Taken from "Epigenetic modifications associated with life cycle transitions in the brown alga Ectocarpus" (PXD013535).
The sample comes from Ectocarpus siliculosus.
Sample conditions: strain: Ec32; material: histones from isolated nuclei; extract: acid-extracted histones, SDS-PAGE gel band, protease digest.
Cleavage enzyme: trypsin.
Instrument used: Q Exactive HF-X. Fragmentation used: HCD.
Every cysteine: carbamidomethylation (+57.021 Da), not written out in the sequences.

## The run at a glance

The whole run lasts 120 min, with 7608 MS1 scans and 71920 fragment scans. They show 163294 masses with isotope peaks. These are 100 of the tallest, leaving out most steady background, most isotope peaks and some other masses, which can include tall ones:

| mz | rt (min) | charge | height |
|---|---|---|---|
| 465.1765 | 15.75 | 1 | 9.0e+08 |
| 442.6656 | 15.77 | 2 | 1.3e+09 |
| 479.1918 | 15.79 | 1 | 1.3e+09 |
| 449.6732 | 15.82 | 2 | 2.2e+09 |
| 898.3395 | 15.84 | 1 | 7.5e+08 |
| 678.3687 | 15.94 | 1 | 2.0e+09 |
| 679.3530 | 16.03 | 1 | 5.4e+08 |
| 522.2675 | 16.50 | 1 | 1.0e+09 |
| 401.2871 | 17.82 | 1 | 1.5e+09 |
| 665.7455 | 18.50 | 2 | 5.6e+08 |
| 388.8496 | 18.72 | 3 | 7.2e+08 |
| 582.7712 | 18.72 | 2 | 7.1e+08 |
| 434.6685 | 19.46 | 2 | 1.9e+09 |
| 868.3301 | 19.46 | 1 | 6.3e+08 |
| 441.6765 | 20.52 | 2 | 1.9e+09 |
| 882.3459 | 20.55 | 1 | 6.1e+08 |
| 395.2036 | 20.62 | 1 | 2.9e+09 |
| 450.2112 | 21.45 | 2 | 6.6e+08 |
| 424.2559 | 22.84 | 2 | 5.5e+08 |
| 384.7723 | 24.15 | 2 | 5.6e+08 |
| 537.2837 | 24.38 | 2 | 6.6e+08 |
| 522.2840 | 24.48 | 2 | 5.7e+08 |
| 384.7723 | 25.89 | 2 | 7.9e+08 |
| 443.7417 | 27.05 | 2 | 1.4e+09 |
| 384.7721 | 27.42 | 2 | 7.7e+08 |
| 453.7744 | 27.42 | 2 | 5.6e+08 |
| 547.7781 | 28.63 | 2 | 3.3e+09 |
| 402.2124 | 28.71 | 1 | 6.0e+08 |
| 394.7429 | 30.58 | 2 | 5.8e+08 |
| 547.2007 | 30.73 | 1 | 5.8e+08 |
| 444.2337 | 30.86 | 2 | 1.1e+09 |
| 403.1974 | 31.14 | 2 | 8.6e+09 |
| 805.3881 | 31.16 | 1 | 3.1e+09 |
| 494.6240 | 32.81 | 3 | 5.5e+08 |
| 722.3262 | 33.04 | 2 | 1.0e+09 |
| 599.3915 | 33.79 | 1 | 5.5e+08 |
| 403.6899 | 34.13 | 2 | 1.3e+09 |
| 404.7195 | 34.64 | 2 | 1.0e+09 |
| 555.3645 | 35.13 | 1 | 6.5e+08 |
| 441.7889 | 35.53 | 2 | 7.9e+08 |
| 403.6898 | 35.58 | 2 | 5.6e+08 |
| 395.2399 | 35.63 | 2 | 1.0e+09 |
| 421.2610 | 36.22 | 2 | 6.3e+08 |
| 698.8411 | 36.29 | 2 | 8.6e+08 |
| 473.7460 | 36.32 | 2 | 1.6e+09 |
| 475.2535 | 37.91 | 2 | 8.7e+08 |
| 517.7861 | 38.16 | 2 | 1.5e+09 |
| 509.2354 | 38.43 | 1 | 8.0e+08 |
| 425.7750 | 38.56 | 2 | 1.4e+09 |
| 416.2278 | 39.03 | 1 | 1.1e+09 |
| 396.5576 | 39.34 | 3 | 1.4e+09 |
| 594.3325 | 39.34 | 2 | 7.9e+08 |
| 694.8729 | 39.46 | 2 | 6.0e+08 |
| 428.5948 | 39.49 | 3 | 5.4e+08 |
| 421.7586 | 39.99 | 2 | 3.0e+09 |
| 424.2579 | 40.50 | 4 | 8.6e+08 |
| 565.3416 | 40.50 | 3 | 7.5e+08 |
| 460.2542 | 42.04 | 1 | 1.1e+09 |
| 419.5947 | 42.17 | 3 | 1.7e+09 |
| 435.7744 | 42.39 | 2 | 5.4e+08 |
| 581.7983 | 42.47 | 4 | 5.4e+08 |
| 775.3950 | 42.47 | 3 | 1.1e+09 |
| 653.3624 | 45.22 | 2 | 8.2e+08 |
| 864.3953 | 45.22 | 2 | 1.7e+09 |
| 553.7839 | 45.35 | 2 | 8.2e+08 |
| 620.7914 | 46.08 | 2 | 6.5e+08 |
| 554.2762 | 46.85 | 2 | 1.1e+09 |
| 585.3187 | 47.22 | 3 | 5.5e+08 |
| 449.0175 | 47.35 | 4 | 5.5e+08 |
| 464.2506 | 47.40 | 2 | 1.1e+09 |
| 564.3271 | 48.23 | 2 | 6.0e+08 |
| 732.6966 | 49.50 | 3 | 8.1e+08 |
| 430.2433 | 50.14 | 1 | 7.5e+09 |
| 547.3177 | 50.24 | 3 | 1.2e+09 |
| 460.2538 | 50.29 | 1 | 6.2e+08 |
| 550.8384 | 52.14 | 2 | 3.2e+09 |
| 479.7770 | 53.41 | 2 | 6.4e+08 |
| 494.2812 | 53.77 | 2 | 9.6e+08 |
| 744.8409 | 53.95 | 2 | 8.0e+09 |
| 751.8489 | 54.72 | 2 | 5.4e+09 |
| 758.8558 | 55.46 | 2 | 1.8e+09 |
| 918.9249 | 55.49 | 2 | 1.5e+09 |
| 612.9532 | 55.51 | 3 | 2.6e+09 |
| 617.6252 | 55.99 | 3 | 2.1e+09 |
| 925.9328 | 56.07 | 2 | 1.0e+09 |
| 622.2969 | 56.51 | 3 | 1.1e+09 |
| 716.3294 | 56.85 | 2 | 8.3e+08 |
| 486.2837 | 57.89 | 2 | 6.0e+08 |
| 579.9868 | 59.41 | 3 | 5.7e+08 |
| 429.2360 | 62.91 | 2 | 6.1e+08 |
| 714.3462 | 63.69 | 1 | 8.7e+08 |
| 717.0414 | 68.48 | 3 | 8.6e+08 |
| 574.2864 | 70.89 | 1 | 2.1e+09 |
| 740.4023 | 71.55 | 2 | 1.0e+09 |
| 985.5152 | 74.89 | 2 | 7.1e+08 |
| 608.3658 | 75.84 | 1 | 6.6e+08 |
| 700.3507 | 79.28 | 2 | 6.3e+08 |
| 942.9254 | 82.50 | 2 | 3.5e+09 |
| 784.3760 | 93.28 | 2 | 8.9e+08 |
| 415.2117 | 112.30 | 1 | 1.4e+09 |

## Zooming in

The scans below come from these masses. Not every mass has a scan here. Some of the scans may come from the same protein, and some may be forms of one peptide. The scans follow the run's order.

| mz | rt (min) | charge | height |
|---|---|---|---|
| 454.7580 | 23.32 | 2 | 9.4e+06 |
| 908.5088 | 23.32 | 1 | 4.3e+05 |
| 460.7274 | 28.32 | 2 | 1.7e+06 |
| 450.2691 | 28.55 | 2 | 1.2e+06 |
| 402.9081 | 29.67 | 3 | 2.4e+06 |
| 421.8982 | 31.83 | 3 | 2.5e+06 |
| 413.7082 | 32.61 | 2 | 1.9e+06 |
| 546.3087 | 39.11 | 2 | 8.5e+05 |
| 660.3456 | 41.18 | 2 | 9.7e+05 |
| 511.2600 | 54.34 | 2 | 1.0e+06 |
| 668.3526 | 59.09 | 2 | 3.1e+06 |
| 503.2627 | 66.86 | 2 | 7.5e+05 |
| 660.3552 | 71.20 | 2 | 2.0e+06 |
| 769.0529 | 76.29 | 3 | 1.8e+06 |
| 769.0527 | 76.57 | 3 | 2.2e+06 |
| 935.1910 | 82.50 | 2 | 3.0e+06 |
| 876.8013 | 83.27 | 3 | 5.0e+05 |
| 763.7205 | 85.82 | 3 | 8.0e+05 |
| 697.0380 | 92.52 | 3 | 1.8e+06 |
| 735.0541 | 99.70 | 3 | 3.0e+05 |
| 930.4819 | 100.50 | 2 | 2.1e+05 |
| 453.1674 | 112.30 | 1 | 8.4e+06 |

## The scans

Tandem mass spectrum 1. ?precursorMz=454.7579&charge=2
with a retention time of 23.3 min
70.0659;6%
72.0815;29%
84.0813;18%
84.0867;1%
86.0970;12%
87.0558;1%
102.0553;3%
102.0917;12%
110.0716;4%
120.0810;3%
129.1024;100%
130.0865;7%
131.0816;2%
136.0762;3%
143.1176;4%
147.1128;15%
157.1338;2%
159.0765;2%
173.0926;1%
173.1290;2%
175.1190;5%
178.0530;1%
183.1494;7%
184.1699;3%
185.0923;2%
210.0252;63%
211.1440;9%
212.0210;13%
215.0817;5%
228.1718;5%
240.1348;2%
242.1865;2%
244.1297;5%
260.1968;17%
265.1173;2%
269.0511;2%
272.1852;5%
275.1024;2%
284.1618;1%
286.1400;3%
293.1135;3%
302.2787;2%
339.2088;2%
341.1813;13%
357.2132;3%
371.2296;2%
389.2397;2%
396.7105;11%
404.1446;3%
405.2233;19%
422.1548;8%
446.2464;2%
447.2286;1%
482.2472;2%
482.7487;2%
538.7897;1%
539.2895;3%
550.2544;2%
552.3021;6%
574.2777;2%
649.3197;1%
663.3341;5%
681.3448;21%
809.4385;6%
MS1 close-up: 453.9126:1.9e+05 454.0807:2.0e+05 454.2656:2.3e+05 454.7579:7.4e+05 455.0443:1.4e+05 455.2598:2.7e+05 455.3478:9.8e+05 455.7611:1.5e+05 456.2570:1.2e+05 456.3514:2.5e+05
Best match: VKEYELK
Chance of being right: 0.99
Protein: 50S ribosomal protein L5, chloroplastic (Esi_0175_0012, D7FN46)
Assigned peaks: y1 at 147.1128; y2 at 260.1968; y3 at 389.2397; y4 at 552.3021; y5 at 681.3448; y6 at 809.4385; y6^2 at 405.2233; b2 at 228.1718; b3 at 357.2132; b5 at 649.3197; y1-H2O at 129.1024; y1-NH3 at 130.0865; y2-H2O at 242.1865; y3-H2O at 371.2296; y5-H2O at 663.3341; y6-NH3^2 at 396.7105; b2-NH3 at 211.1440; p-NH3^2 at 446.2464; internal-EYE-H2O at 404.1446; internal-EYE at 422.1548; internal-KEYE at 550.2544; immonium V at 72.0815; immonium K-NH3 at 84.0813; immonium L/I at 86.0970; immonium E at 102.0553; immonium Y at 136.0762

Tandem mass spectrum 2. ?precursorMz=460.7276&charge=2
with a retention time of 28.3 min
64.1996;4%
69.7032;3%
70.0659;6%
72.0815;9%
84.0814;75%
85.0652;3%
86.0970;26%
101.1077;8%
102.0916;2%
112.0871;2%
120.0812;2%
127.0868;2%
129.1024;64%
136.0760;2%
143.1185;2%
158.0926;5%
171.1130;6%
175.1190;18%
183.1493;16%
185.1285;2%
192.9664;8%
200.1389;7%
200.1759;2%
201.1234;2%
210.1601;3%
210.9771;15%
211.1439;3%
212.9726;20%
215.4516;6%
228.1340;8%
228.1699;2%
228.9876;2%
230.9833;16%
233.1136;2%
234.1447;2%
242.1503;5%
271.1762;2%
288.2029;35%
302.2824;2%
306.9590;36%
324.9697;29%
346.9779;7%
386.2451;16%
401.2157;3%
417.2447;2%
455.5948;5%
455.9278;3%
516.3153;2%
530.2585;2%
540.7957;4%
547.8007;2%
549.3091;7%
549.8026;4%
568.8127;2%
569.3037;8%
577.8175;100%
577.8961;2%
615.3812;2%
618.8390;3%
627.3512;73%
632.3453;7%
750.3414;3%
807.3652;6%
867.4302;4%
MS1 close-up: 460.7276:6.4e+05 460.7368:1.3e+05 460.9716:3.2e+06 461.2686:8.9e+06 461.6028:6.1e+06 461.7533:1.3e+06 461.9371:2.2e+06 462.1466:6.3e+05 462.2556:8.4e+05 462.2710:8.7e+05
Best match: IGGYEPER
Chance of being right: 0.90
Protein: serine--tRNA ligase (Esi_0243_0011, D7FT02)
Assigned peaks: y1 at 175.1190; y3 at 401.2157; y4 at 530.2585; y6 at 750.3414; y7 at 807.3652; b2 at 171.1130; b3 at 228.1340; y1-NH3 at 158.0926; a2 at 143.1185; a3 at 200.1389; immonium P at 70.0659; immonium L/I at 86.0970; immonium R-NH3 at 112.0871; immonium Y at 136.0760

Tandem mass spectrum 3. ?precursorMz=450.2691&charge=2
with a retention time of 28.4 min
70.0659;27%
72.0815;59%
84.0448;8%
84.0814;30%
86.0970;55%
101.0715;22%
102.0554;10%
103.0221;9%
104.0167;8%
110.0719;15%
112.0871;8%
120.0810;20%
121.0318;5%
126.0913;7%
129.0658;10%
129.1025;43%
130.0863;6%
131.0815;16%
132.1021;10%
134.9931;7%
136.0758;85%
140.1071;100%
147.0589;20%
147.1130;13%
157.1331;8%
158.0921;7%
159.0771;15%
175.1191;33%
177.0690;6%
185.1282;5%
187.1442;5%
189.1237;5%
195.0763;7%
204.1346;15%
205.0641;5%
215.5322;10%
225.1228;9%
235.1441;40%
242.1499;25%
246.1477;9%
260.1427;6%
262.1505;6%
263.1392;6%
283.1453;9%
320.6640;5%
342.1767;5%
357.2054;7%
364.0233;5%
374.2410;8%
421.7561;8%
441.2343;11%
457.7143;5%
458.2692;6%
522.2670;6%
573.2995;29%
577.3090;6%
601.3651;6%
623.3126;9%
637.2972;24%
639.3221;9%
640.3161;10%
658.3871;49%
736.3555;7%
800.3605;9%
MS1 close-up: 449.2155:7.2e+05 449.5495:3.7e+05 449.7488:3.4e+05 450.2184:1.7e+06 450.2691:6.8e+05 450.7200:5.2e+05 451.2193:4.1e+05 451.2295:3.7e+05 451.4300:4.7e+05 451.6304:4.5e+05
Best match: no peptide assigned

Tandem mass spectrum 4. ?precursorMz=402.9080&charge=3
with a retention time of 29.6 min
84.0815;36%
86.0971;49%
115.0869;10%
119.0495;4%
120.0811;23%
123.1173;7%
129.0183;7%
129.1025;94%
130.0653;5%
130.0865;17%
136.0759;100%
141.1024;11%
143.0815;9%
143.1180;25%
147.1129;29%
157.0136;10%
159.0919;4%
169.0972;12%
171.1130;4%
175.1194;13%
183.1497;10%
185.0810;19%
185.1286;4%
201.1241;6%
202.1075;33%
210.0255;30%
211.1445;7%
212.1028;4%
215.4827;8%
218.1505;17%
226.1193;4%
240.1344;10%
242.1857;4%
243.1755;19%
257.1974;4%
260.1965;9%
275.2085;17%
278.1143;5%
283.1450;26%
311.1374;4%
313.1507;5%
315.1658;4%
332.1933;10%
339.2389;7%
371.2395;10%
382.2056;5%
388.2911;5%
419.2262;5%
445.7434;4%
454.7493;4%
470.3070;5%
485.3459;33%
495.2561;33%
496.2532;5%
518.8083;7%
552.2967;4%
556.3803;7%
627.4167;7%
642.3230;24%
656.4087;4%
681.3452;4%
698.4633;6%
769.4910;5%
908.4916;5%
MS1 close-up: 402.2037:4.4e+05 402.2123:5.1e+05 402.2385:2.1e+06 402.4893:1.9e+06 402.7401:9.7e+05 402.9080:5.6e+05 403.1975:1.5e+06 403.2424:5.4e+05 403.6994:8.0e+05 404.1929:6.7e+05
Relative to scan 1, the neutral mass is about 298.20 Da heavier. Shared peaks include that scan's y1, y2, y4 and y5.
Best match: GLKVKEYELK
Chance of being right: 0.99
Protein: 50S ribosomal protein L5, chloroplastic (Esi_0175_0012, D7FN46)
Assigned peaks: y1 at 147.1129; y2 at 260.1965; y4 at 552.2967; y5 at 681.3452; y7 at 908.4916; y7^2 at 454.7493; y8^2 at 518.8083; b2 at 171.1130; y1-H2O at 129.1025; y1-NH3 at 130.0865; y2-H2O at 242.1857; b3-H2O^2 at 141.1024; a2 at 143.1180; immonium K-NH3 at 84.0815; immonium L/I at 86.0971; immonium Y at 136.0759
Apparently also in the isolation window: LDKPNTPAAAAAPIKK (4+, m/z 402.24): y2 at 275.2085; y3 at 388.2911; y4 at 485.3459; y5 at 556.3803; y6 at 627.4167; y8 at 769.4910

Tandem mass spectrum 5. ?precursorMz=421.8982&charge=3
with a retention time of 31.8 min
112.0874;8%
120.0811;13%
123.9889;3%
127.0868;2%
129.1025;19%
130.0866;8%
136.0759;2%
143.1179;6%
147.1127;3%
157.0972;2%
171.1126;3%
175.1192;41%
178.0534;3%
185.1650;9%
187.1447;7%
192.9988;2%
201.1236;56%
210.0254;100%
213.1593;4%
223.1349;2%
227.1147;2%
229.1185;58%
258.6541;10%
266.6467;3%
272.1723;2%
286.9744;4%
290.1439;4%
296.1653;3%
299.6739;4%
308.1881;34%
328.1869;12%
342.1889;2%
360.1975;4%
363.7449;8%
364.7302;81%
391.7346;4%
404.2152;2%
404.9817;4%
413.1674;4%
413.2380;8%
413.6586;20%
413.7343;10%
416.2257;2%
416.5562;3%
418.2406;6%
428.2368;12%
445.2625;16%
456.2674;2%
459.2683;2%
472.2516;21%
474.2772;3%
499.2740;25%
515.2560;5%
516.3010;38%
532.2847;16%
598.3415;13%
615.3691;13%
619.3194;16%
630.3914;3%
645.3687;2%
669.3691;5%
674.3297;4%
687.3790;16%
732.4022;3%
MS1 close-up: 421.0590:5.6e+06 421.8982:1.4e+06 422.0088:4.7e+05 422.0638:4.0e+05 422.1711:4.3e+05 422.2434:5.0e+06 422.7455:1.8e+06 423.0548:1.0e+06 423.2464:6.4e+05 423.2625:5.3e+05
Best match: SRIDFLNKDR
Chance of being right: 0.99
Protein: serine--tRNA ligase (Esi_0243_0011, D7FT02)
Assigned peaks: y1 at 175.1192; y2 at 290.1439; y3 at 418.2406; y4 at 532.2847; y4^2 at 266.6467; y5 at 645.3687; b4 at 472.2516; b5 at 619.3194; b6 at 732.4022; y4-NH3 at 515.2560; b2-NH3 at 227.1147; p-NH3^3 at 416.2257; immonium R-NH3 at 112.0874; immonium F at 120.0811; p-NH3^3 13C at 416.5562

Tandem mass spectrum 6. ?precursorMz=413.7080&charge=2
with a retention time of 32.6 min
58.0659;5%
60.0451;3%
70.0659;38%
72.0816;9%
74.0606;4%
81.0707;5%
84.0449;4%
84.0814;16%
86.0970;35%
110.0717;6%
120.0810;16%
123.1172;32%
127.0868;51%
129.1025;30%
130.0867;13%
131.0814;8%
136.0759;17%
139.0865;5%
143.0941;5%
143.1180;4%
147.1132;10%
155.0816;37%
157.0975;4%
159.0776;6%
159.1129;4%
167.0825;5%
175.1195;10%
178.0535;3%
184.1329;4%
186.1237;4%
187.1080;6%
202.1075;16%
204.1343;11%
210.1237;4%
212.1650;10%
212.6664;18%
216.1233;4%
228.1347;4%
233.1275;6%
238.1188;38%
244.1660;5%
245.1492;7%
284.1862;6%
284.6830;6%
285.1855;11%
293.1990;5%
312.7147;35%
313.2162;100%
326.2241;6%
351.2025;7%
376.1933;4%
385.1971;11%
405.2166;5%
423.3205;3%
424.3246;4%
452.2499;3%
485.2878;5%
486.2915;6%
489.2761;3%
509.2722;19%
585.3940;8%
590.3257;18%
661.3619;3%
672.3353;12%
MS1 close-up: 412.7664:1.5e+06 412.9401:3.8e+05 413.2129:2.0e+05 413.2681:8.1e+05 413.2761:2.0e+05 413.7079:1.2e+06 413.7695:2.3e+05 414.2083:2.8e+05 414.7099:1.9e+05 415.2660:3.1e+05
Best match: GPYGTFGK
Chance of being right: 0.99
Protein: PsbP C-terminal domain-containing protein (Esi_0038_0085, D8LLZ3)
Assigned peaks: y1 at 147.1132; y2 at 204.1343; y3 at 351.2025; y4 at 452.2499; y5 at 509.2722; y6 at 672.3353; y7^2 at 385.1971; b2 at 155.0816; y1-H2O at 129.1025; y1-NH3 at 130.0867; y2-H2O at 186.1237; y2-NH3 at 187.1080; y7-H2O^2 at 376.1933; a2 at 127.0868; immonium P at 70.0659; immonium T at 74.0606; immonium K-NH3 at 84.0814; immonium F at 120.0810; immonium Y at 136.0759

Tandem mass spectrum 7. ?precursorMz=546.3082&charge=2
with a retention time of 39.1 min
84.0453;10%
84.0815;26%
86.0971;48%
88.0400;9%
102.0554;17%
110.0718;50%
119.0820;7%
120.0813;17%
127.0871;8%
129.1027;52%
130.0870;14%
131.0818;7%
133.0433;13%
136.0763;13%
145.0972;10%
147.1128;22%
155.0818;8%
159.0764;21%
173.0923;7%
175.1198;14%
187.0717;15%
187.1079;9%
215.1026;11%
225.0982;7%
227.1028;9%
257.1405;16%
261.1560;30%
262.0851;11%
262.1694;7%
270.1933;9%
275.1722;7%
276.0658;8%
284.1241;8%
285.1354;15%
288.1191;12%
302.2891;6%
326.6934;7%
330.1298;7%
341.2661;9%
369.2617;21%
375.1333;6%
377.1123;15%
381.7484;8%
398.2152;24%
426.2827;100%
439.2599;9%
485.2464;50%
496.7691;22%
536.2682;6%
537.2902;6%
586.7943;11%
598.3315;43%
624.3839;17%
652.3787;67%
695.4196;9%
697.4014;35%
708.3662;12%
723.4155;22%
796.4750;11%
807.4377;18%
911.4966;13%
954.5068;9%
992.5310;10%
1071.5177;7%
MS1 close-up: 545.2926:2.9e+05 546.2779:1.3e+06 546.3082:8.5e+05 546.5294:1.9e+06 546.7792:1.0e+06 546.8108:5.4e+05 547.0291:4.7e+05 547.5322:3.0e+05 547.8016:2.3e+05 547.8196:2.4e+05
Best match: VDDFKVIGAK
Chance of being right: 0.99
Protein: PsbP C-terminal domain-containing protein (Esi_0038_0085, D8LLZ3)
Assigned peaks: y1 at 147.1128; y3 at 275.1722; y7^2 at 381.7484; y8^2 at 439.2599; y9 at 992.5310; y9^2 at 496.7691; b2 at 215.1026; b3 at 330.1298; y1-H2O at 129.1027; y1-NH3 at 130.0870; a2 at 187.1079; immonium K-NH3 at 84.0815; immonium L/I at 86.0971; immonium D at 88.0400; immonium F at 120.0813
Apparently also in the isolation window: RIVGPEATGETCDVVISHGGK (4+, m/z 546.28): y3 at 261.1560; b2 at 270.1933; b3 at 369.2617; y4 at 398.2152; b4 at 426.2827; y5 at 485.2464; y6 at 598.3315; b6 at 652.3787; y7 at 697.4014; b7 at 723.4155; y9 at 911.4966; y10 at 1071.5177

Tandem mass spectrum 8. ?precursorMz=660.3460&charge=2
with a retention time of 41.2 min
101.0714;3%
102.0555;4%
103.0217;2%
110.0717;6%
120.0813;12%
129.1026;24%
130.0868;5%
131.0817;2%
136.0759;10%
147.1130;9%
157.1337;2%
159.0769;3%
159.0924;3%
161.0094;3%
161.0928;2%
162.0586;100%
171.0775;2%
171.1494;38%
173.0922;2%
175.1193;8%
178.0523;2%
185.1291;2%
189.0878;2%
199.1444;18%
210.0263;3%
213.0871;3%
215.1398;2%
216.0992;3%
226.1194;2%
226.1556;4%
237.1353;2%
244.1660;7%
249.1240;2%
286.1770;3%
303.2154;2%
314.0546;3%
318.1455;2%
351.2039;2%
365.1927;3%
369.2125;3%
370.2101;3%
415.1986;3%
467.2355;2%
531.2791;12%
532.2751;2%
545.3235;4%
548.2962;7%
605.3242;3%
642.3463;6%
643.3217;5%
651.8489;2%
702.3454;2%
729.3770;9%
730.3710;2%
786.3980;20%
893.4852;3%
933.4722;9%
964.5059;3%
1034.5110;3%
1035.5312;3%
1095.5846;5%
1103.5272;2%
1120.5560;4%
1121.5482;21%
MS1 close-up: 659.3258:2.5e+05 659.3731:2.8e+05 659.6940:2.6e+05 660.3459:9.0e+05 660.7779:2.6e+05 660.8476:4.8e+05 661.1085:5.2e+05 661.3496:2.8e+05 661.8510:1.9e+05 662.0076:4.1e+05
Best match: VVSTFGPTPTGEK
Chance of being right: 0.99
Protein: serine--tRNA ligase (Esi_0243_0011, D7FT02)
Assigned peaks: y1 at 147.1130; y5 at 531.2791; y7 at 729.3770; y7^2 at 365.1927; y8 at 786.3980; y9 at 933.4722; y9^2 at 467.2355; y10 at 1034.5110; y11 at 1121.5482; b2 at 199.1444; b3 at 286.1770; y1-H2O at 129.1026; y1-NH3 at 130.0868; y11-H2O at 1103.5272; b4-H2O at 369.2125; a2 at 171.1494; immonium E at 102.0555; immonium F at 120.0813

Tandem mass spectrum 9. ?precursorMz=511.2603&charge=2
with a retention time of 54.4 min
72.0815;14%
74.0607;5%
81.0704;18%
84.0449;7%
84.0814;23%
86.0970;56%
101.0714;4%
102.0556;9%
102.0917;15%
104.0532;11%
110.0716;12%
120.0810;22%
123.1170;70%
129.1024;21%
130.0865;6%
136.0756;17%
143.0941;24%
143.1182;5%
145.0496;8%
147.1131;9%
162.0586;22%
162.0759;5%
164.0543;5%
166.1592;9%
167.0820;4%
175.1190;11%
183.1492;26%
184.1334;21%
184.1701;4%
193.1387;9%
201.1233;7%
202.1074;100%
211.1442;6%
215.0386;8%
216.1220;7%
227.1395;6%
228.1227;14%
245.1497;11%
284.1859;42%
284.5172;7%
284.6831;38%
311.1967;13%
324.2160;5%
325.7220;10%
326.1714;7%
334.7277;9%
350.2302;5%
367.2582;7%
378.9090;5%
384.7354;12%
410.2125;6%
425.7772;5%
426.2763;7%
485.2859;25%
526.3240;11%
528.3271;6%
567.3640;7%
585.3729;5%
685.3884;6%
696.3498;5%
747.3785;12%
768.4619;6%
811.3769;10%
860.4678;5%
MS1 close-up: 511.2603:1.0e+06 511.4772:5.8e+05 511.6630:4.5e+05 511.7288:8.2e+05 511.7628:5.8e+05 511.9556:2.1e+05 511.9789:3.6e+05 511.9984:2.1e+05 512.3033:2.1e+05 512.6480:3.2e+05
Best match: PLDINM(+15.99)FR
Chance of being right: 0.90
Protein: serine--tRNA ligase (Esi_0243_0011, D7FT02)
Assigned peaks: y1 at 175.1190; y5 at 696.3498; y6 at 811.3769; b2 at 211.1442; b3 at 326.1714; y6-CH4SO at 747.3785; y7-CH4SO at 860.4678; a2 at 183.1492; immonium L/I at 86.0970; immonium M at 104.0532; immonium F at 120.0810

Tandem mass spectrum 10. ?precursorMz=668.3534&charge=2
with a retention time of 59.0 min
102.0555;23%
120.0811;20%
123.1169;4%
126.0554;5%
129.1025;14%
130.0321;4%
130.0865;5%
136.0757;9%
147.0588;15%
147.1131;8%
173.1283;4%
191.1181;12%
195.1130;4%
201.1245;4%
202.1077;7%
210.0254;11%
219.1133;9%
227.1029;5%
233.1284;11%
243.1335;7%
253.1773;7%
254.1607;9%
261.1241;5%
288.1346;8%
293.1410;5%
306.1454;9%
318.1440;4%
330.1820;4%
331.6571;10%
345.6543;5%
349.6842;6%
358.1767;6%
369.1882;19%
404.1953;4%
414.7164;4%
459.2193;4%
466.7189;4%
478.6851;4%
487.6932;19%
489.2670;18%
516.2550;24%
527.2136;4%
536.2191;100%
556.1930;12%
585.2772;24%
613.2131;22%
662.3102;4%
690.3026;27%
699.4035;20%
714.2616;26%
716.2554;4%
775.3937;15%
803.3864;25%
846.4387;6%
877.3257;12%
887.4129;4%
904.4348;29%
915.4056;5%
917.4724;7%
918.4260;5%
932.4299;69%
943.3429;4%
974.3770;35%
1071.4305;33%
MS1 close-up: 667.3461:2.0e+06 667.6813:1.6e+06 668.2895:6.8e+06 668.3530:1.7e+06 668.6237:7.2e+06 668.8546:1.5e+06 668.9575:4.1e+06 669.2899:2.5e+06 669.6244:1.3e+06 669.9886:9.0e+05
Best match: AFSLAM(+15.99)PLPSGTK
Chance of being right: 0.90
Protein: PsbP C-terminal domain-containing protein (Esi_0038_0085, D8LLZ3)
Assigned peaks: y1 at 147.1131; y5 at 489.2670; y7 at 699.4035; y8 at 846.4387; y9 at 917.4724; b2 at 219.1133; b3 at 306.1454; y1-H2O at 129.1025; y1-NH3 at 130.0865; y8-H2O^2 at 414.7164; b3-H2O at 288.1346; a2 at 191.1181; immonium F at 120.0811

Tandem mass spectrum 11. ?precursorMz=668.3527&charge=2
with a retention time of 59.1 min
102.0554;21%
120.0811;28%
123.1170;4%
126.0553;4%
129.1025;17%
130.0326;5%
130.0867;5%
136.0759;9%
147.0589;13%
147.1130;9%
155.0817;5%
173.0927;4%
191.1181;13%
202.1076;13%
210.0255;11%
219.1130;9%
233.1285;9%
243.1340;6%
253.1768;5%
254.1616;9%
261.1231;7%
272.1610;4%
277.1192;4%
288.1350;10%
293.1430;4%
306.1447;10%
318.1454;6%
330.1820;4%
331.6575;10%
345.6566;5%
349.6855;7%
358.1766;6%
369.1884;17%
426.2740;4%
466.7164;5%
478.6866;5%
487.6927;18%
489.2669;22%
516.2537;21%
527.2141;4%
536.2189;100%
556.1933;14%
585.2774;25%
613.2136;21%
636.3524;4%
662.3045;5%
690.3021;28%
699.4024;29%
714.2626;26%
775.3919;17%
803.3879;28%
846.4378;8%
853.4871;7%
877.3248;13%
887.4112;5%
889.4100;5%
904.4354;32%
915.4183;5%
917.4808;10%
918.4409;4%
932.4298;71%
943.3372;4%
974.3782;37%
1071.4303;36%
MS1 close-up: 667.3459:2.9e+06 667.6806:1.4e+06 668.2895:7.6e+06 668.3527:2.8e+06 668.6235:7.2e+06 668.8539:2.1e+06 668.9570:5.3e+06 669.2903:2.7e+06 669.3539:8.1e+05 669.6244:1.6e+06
Same precursor as scan 10 and at about the same time. Recurring here: that scan's b2, b3, y1, y5, y7, y8 and y9.
Best match: AFSLAM(+15.99)PLPSGTK
Chance of being right: 0.99
Protein: PsbP C-terminal domain-containing protein (Esi_0038_0085, D8LLZ3)
Assigned peaks: y1 at 147.1130; y5 at 489.2669; y7 at 699.4024; y8 at 846.4378; y9 at 917.4808; b2 at 219.1130; b3 at 306.1447; y1-H2O at 129.1025; y1-NH3 at 130.0867; b3-H2O at 288.1350; a2 at 191.1181; p-CH4SO^2 at 636.3524; immonium F at 120.0811

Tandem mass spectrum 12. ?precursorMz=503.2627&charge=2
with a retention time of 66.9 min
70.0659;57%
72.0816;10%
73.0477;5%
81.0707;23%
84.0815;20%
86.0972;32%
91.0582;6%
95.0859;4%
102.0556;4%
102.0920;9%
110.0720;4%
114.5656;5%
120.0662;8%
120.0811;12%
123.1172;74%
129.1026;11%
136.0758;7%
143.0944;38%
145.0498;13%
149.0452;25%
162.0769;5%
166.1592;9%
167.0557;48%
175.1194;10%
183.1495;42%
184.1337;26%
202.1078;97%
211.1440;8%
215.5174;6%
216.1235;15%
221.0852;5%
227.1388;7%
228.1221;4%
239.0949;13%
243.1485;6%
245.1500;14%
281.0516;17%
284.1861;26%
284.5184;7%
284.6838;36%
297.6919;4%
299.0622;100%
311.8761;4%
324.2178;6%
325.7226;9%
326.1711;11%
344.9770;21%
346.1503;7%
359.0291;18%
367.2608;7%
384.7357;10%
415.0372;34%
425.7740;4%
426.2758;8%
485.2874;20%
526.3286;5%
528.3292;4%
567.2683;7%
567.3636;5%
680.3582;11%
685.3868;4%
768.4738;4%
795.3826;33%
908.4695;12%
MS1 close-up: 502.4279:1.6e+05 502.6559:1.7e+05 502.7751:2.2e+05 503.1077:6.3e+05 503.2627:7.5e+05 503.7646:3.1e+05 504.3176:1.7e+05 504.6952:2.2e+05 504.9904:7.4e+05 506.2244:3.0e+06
Relative to scan 9, the neutral mass is about 16.00 Da lighter. Shared peaks include that scan's b2, b3 and y1. Shifted by that mass: that scan's y5 to 680.3582, y6 to 795.3826.
Best match: PLDINMFR
Chance of being right: 0.99
Protein: serine--tRNA ligase (Esi_0243_0011, D7FT02)
Assigned peaks: y1 at 175.1194; y4 at 567.2683; y5 at 680.3582; y6 at 795.3826; y7 at 908.4695; b2 at 211.1440; b3 at 326.1711; a2 at 183.1495; immonium P at 70.0659; immonium L/I at 86.0972; immonium F at 120.0811

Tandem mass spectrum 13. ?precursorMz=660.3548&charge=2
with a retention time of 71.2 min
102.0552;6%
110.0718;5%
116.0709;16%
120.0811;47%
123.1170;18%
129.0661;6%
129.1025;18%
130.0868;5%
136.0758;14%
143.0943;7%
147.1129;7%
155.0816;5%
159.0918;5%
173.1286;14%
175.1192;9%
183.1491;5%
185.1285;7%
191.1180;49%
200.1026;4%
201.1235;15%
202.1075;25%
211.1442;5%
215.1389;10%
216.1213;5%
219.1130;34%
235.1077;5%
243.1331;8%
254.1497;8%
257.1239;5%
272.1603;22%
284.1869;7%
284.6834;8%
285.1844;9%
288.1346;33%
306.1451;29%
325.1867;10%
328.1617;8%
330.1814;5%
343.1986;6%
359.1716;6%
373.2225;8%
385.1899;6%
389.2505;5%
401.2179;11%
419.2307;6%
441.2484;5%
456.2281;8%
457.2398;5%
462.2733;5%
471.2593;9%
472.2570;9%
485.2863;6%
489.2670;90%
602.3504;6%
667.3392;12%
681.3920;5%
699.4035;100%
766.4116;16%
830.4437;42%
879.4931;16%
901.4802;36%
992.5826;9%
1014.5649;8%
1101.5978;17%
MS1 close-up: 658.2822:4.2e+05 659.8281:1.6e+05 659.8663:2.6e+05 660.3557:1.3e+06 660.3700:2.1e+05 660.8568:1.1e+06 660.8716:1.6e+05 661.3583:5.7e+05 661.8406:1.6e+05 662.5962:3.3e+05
Compared with scan 11, the neutral mass is about 16.00 Da lighter. The peaks in common include scan 11's b2, b3, y1, y5 and y7. Shifted by that mass: that scan's y8 to 830.4437, y9 to 901.4802.
Best match: AFSLAMPLPSGTK
Chance of being right: 0.99
Protein: PsbP C-terminal domain-containing protein (Esi_0038_0085, D8LLZ3)
Assigned peaks: y1 at 147.1129; y5 at 489.2670; y6 at 602.3504; y7 at 699.4035; y8 at 830.4437; y9 at 901.4802; y10 at 1014.5649; y11 at 1101.5978; b2 at 219.1130; b3 at 306.1451; b4 at 419.2307; y1-H2O at 129.1025; y1-NH3 at 130.0868; y5-H2O at 471.2593; y7-H2O at 681.3920; b3-H2O at 288.1346; b4-H2O at 401.2179; b5-H2O at 472.2570; a2 at 191.1180; internal-SL-CO at 173.1286; internal-PL-CO at 183.1491; internal-LA at 185.1285; internal-SL at 201.1235; internal-PL at 211.1442; internal-FS at 235.1077; internal-SLA-H2O at 254.1497; internal-SLA at 272.1603; immonium F at 120.0811
Apparently also in the isolation window: GAAGALLVYDITR (2+, m/z 660.37): b2 at 129.0661; y1 at 175.1192; b3 at 200.1026; b4 at 257.1239; b5 at 328.1617; y3 at 389.2505; b6 at 441.2484; y5 at 667.3392; y6 at 766.4116; y7 at 879.4931; y8 at 992.5826

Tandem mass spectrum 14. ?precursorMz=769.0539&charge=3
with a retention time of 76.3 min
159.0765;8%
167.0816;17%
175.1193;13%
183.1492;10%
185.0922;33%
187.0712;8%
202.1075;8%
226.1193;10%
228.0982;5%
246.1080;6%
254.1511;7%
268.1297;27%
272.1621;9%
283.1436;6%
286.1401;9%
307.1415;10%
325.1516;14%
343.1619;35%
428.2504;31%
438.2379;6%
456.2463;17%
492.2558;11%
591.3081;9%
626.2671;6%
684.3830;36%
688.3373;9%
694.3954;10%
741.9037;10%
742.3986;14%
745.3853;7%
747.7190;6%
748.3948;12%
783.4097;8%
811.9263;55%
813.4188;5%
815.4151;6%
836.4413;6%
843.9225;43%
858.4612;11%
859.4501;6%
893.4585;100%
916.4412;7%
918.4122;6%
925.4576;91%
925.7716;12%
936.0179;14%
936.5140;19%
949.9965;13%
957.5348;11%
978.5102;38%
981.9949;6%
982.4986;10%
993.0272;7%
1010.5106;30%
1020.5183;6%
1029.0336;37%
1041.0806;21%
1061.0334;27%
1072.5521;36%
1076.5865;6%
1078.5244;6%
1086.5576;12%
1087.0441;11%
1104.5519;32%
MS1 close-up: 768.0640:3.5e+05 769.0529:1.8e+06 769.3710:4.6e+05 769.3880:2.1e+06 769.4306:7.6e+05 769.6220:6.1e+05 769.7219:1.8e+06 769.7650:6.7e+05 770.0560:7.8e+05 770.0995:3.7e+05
Best match: PSTGIYGM(+15.99)DFFVVLNRPGYR
Chance of being right: 0.99
Protein: 50S ribosomal protein L5, chloroplastic (Esi_0175_0012, D7FN46)
Assigned peaks: y1 at 175.1193; y4 at 492.2558; y11^2 at 684.3830; y12^2 at 741.9037; y13^2 at 815.4151; y14^2 at 843.9225; y15^2 at 925.4576; y16^2 at 981.9949; y17^2 at 1010.5106; y18^2 at 1061.0334; y19^2 at 1104.5519; b2 at 185.0922; b3 at 286.1401; b4 at 343.1619; b5 at 456.2463; y7-NH3 at 858.4612; y8-NH3 at 957.5348; y14-CH4SO^2 at 811.9263; y15-CH4SO^2 at 893.4585; y16-CH4SO^2 at 949.9965; y17-CH4SO^2 at 978.5102; y18-CH4SO^2 at 1029.0336; y19-CH4SO^2 at 1072.5521; b2-H2O at 167.0816; b3-H2O at 268.1297; b4-H2O at 325.1516; a5 at 428.2504; p-CH4SO^3 at 747.7190; internal-TG at 159.0765; internal-STG-H2O at 228.0982; internal-STG at 246.1080; internal-TGI-H2O at 254.1511; internal-TGI at 272.1621; y12^2 13C at 742.3986; y16^2 13C at 982.4986

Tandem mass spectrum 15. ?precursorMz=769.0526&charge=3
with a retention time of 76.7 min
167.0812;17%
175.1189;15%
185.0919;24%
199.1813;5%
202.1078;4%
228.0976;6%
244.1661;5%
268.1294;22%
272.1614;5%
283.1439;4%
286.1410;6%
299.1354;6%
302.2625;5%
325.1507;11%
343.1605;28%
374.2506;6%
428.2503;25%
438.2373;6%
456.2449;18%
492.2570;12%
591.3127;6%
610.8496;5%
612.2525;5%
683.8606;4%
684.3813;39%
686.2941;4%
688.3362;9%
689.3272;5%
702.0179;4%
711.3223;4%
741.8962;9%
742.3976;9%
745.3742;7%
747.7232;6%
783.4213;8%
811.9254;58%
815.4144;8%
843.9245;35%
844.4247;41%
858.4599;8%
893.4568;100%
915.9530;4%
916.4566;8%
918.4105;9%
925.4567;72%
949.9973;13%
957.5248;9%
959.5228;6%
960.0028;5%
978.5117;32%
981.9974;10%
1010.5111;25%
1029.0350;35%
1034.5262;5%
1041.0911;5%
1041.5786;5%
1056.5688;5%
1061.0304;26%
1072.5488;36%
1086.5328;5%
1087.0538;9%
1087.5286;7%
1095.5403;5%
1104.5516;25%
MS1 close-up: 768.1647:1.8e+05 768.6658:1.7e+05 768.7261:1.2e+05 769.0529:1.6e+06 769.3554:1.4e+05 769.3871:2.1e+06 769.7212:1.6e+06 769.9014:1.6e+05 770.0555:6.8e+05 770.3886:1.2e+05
Same precursor as scan 14 and at about the same time. The peaks in common include scan 14's y12^2, y13^2, y14^2, y15^2, y16^2, y17^2, y18^2 and y19^2.
Best match: PSTGIYGM(+15.99)DFFVVLNRPGYR
Chance of being right: 0.99
Protein: 50S ribosomal protein L5, chloroplastic (Esi_0175_0012, D7FN46)
Assigned peaks: y1 at 175.1189; y4 at 492.2570; y10^2 at 610.8496; y11^2 at 684.3813; y12^2 at 741.8962; y13^2 at 815.4144; y14^2 at 843.9245; y15^2 at 925.4567; y16^2 at 981.9974; y17^2 at 1010.5111; y18^2 at 1061.0304; y19^2 at 1104.5516; b2 at 185.0919; b3 at 286.1410; b4 at 343.1605; b5 at 456.2449; y6-NH3 at 745.3742; y7-NH3 at 858.4599; y8-NH3 at 957.5248; y14-CH4SO^2 at 811.9254; y15-CH4SO^2 at 893.4568; y15-H2O^2 at 916.4566; y16-CH4SO^2 at 949.9973; y17-CH4SO^2 at 978.5117; y18-CH4SO^2 at 1029.0350; y19-CH4SO^2 at 1072.5488; y19-H2O^2 at 1095.5403; b2-H2O at 167.0812; b3-H2O at 268.1294; b4-H2O at 325.1507; a5 at 428.2503; p-CH4SO^3 at 747.7232; internal-TGI at 272.1614; y12^2 13C at 742.3976; y14^2 13C at 844.4247

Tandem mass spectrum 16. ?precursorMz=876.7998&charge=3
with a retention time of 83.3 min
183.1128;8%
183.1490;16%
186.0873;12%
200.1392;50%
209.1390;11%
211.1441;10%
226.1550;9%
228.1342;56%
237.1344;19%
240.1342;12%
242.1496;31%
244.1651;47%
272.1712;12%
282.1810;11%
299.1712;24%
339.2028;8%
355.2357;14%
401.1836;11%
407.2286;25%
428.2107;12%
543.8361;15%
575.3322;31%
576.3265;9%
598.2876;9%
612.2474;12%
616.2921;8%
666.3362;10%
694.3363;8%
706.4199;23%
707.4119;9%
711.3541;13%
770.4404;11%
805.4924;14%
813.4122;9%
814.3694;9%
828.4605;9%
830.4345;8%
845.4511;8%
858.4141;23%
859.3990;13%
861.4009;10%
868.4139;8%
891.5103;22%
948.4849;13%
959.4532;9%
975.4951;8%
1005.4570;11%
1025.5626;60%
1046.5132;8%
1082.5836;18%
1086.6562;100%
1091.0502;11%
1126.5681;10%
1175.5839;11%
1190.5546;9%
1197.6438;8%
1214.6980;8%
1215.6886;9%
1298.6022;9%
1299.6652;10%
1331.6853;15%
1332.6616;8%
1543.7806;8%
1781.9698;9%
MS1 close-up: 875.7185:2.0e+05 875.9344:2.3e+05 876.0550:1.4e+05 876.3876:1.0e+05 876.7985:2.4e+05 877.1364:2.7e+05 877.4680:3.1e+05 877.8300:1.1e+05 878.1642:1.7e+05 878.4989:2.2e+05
Best match: NLAETSIELNGSGQQPIAVSVLYPK
Chance of being right: 0.90
Protein: PsbP C-terminal domain-containing protein (Esi_0038_0085, D8LLZ3)
Assigned peaks: y2 at 244.1651; y3 at 407.2286; y6 at 706.4199; y7 at 805.4924; y10 at 1086.6562; y10^2 at 543.8361; y11 at 1214.6980; b2 at 228.1342; b3 at 299.1712; b4 at 428.2107; b6 at 616.2921; b8 at 858.4141; y2-H2O at 226.1550; b6-H2O at 598.2876; b7-H2O at 711.3541; a2 at 200.1392; internal-PI-CO at 183.1490; internal-GQ at 186.0873; internal-PI at 211.1441; internal-PIA at 282.1810; internal-QPI at 339.2028

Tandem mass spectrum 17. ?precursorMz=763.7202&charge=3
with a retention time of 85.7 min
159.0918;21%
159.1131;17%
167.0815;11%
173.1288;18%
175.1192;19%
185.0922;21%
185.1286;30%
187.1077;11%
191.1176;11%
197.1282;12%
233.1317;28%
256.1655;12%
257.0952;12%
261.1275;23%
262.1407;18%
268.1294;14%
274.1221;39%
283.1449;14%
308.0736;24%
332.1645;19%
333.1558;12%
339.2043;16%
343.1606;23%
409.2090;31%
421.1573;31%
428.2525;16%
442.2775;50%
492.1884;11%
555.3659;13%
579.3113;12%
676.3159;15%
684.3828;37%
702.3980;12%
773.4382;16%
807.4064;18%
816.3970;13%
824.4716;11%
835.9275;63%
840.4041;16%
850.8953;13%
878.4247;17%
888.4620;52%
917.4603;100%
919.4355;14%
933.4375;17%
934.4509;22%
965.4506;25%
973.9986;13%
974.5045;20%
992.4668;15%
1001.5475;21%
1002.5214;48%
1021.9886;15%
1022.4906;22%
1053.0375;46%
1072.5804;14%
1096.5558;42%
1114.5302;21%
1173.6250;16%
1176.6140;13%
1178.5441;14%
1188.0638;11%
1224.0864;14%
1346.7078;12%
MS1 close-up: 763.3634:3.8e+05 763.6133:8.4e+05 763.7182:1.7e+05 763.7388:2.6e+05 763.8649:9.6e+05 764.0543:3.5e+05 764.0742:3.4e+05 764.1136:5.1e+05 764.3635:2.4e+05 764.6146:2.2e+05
Compared with scan 15, the neutral mass is about 16.00 Da lighter. Recurring here: that scan's b2, b4, y1 and y11^2. Shifted by that mass, divided by the ion's charge: that scan's y14^2 to 835.9275, y15^2 to 917.4603, y16^2 to 973.9986, y17^2 to 1002.5214, y18^2 to 1053.0375.
Best match: PSTGIYGMDFFVVLNRPGYR
Chance of being right: 0.90
Protein: 50S ribosomal protein L5, chloroplastic (Esi_0175_0012, D7FN46)
Assigned peaks: y1 at 175.1192; y11^2 at 684.3828; y14^2 at 835.9275; y15^2 at 917.4603; y16^2 at 973.9986; y17^2 at 1002.5214; y18^2 at 1053.0375; y19^2 at 1096.5558; b2 at 185.0922; b4 at 343.1606; b2-H2O at 167.0815; b3-H2O at 268.1294; y16^2 13C at 974.5045

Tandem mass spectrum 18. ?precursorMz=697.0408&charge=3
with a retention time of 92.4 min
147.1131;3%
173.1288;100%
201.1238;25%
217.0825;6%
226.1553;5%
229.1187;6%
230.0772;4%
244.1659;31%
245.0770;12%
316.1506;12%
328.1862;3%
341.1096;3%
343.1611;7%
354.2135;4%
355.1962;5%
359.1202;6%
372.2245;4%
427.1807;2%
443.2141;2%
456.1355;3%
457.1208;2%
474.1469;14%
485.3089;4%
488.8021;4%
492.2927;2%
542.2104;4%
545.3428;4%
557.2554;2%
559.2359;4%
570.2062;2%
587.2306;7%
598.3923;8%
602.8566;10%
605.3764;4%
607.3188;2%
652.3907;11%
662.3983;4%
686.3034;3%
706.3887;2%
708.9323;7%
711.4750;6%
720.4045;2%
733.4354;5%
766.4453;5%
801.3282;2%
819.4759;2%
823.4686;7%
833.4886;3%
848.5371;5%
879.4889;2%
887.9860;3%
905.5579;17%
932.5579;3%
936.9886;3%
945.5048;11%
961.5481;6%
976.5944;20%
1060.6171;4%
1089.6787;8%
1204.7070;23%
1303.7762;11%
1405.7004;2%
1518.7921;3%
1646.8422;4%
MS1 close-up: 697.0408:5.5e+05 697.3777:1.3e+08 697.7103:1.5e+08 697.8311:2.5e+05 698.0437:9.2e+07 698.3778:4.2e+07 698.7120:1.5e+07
Best match: YEEGHGLVDAVQFQKKLK
Chance of being right: 0.85
Protein: Uncharacterized protein (Esi_0202_0054, D8LI68)
Assigned peaks: y1 at 147.1131; y9 at 1089.6787; y9^2 at 545.3428; y10 at 1204.7070; y10^2 at 602.8566; y11 at 1303.7762; y11^2 at 652.3907; y12^2 at 708.9323; b8^2 at 443.2141
Apparently also in the isolation window: SLDENDLVDIAGHILLQPK (3+, m/z 697.38): b2 at 201.1238; y2 at 244.1659; b3 at 316.1506; y3 at 372.2245; y4 at 485.3089; b5 at 559.2359; y5 at 598.3923; y6 at 711.4750; y7 at 848.5371; y8 at 905.5579; y9 at 976.5944

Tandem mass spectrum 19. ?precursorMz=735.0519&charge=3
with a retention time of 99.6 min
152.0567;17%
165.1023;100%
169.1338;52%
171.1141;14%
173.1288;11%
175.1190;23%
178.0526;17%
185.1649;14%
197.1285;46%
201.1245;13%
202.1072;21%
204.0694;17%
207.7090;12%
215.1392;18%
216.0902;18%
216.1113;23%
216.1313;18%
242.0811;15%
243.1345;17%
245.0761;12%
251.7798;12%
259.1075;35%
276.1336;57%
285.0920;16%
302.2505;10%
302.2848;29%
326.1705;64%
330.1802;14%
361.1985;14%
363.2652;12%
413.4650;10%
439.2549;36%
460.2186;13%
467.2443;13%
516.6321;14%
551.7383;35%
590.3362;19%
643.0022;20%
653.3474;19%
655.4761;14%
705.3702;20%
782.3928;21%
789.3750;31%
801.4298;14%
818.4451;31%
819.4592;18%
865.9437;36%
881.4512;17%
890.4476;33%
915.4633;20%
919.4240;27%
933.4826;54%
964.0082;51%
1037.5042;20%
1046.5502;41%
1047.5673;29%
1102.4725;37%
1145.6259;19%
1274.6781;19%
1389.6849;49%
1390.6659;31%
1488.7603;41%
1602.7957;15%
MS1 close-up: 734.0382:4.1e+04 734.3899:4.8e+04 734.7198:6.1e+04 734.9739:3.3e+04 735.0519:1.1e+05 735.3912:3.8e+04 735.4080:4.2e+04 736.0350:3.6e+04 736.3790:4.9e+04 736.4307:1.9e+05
Best match: FQPVEIVDEVIDLDTKWR via the M+1 peak
Chance of being right: 0.99
Protein: serine--tRNA ligase (Esi_0243_0011, D7FT02)
Assigned peaks: y1 at 175.1190; y2 at 361.1985; y4 at 590.3362; y5 at 705.3702; y6 at 818.4451; y7 at 933.4826; y7^2 at 467.2443; y8 at 1046.5502; y9 at 1145.6259; y10 at 1274.6781; y11 at 1389.6849; y12 at 1488.7603; y13^2 at 801.4298; y14^2 at 865.9437; y16^2 at 964.0082; b2 at 276.1336; y7-H2O at 915.4633; b2-NH3 at 259.1075; internal-PVE at 326.1705; internal-PVEI at 439.2549; internal-PVEIVD at 653.3474

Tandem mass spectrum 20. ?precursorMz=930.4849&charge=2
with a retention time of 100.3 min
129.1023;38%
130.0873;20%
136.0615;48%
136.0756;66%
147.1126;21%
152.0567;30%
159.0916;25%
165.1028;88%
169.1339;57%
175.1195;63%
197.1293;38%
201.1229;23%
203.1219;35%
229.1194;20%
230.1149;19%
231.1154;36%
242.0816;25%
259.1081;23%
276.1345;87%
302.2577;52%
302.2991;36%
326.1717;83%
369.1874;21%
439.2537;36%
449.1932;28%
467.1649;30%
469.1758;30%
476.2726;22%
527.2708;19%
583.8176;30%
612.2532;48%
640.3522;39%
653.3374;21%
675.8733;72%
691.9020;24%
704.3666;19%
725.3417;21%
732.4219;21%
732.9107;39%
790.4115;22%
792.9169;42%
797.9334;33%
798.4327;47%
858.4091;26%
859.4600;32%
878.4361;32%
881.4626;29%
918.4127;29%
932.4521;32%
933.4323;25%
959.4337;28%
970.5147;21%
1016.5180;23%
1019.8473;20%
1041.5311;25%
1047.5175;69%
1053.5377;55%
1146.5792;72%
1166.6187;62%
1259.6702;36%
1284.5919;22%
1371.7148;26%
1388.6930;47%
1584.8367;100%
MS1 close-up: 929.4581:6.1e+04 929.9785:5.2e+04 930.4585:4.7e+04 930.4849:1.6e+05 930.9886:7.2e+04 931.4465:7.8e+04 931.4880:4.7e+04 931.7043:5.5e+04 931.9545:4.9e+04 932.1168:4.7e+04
Best match: FQPVEIVDEVIDLDTK
Chance of being right: 0.90
Protein: serine--tRNA ligase (Esi_0243_0011, D7FT02)
Assigned peaks: y1 at 147.1126; y4 at 476.2726; y9 at 1047.5175; y10 at 1146.5792; y11 at 1259.6702; y12 at 1388.6930; y14 at 1584.8367; y14^2 at 792.9169; b2 at 276.1345; y1-H2O at 129.1023; y1-NH3 at 130.0873; b2-NH3 at 259.1081; internal-PVE at 326.1717; internal-PVEI at 439.2537

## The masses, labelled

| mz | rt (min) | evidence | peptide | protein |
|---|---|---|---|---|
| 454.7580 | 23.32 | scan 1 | VKEYELK | 50S ribosomal protein L5, chloroplastic (D7FN46) |
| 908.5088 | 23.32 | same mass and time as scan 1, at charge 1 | VKEYELK | 50S ribosomal protein L5, chloroplastic (D7FN46) |
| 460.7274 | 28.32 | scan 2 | IGGYEPER | serine--tRNA ligase (D7FT02) |
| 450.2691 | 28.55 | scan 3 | unknown | - |
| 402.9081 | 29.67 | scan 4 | GLKVKEYELK | 50S ribosomal protein L5, chloroplastic (D7FN46) |
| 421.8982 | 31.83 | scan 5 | SRIDFLNKDR | serine--tRNA ligase (D7FT02) |
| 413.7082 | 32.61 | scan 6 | GPYGTFGK | PsbP C-terminal domain-containing protein (D8LLZ3) |
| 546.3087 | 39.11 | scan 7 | VDDFKVIGAK | PsbP C-terminal domain-containing protein (D8LLZ3) |
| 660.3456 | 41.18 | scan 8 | VVSTFGPTPTGEK | serine--tRNA ligase (D7FT02) |
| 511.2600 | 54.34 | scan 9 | PLDINM(+15.99)FR | serine--tRNA ligase (D7FT02) |
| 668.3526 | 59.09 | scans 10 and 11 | AFSLAM(+15.99)PLPSGTK | PsbP C-terminal domain-containing protein (D8LLZ3) |
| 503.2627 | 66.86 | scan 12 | PLDINMFR | serine--tRNA ligase (D7FT02) |
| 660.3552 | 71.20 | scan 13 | AFSLAMPLPSGTK | PsbP C-terminal domain-containing protein (D8LLZ3) |
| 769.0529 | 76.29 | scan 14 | PSTGIYGM(+15.99)DFFVVLNRPGYR | 50S ribosomal protein L5, chloroplastic (D7FN46) |
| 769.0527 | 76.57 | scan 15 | PSTGIYGM(+15.99)DFFVVLNRPGYR | 50S ribosomal protein L5, chloroplastic (D7FN46) |
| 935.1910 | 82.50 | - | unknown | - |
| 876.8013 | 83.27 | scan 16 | NLAETSIELNGSGQQPIAVSVLYPK | PsbP C-terminal domain-containing protein (D8LLZ3) |
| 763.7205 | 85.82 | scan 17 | PSTGIYGMDFFVVLNRPGYR | 50S ribosomal protein L5, chloroplastic (D7FN46) |
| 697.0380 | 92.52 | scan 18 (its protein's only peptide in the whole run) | YEEGHGLVDAVQFQKKLK | Uncharacterized protein (D8LI68) (rests on one peptide) |
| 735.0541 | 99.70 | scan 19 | FQPVEIVDEVIDLDTKWR via the M+1 peak | serine--tRNA ligase (D7FT02) |
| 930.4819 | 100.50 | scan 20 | FQPVEIVDEVIDLDTK | serine--tRNA ligase (D7FT02) |
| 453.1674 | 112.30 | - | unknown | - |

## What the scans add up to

- Scans 1, 4, 14, 15 and 17: 3 peptides of 50S ribosomal protein L5, chloroplastic (Esi_0175_0012, D7FN46). These scans cover residues 83-92 and 118-137 of its 173 residues.
- Scans 2, 5, 8, 9, 12, 19 and 20: 6 peptides of serine--tRNA ligase (Esi_0243_0011, D7FT02). These scans cover residues 2-9, 23-40, 44-53, 125-137 and 148-155 of its 689 residues.
- Scans 6, 7, 10, 11, 13 and 16: 4 peptides of PsbP C-terminal domain-containing protein (Esi_0038_0085, D8LLZ3). These scans cover residues 81-105, 128-140 and 159-176 of its 223 residues.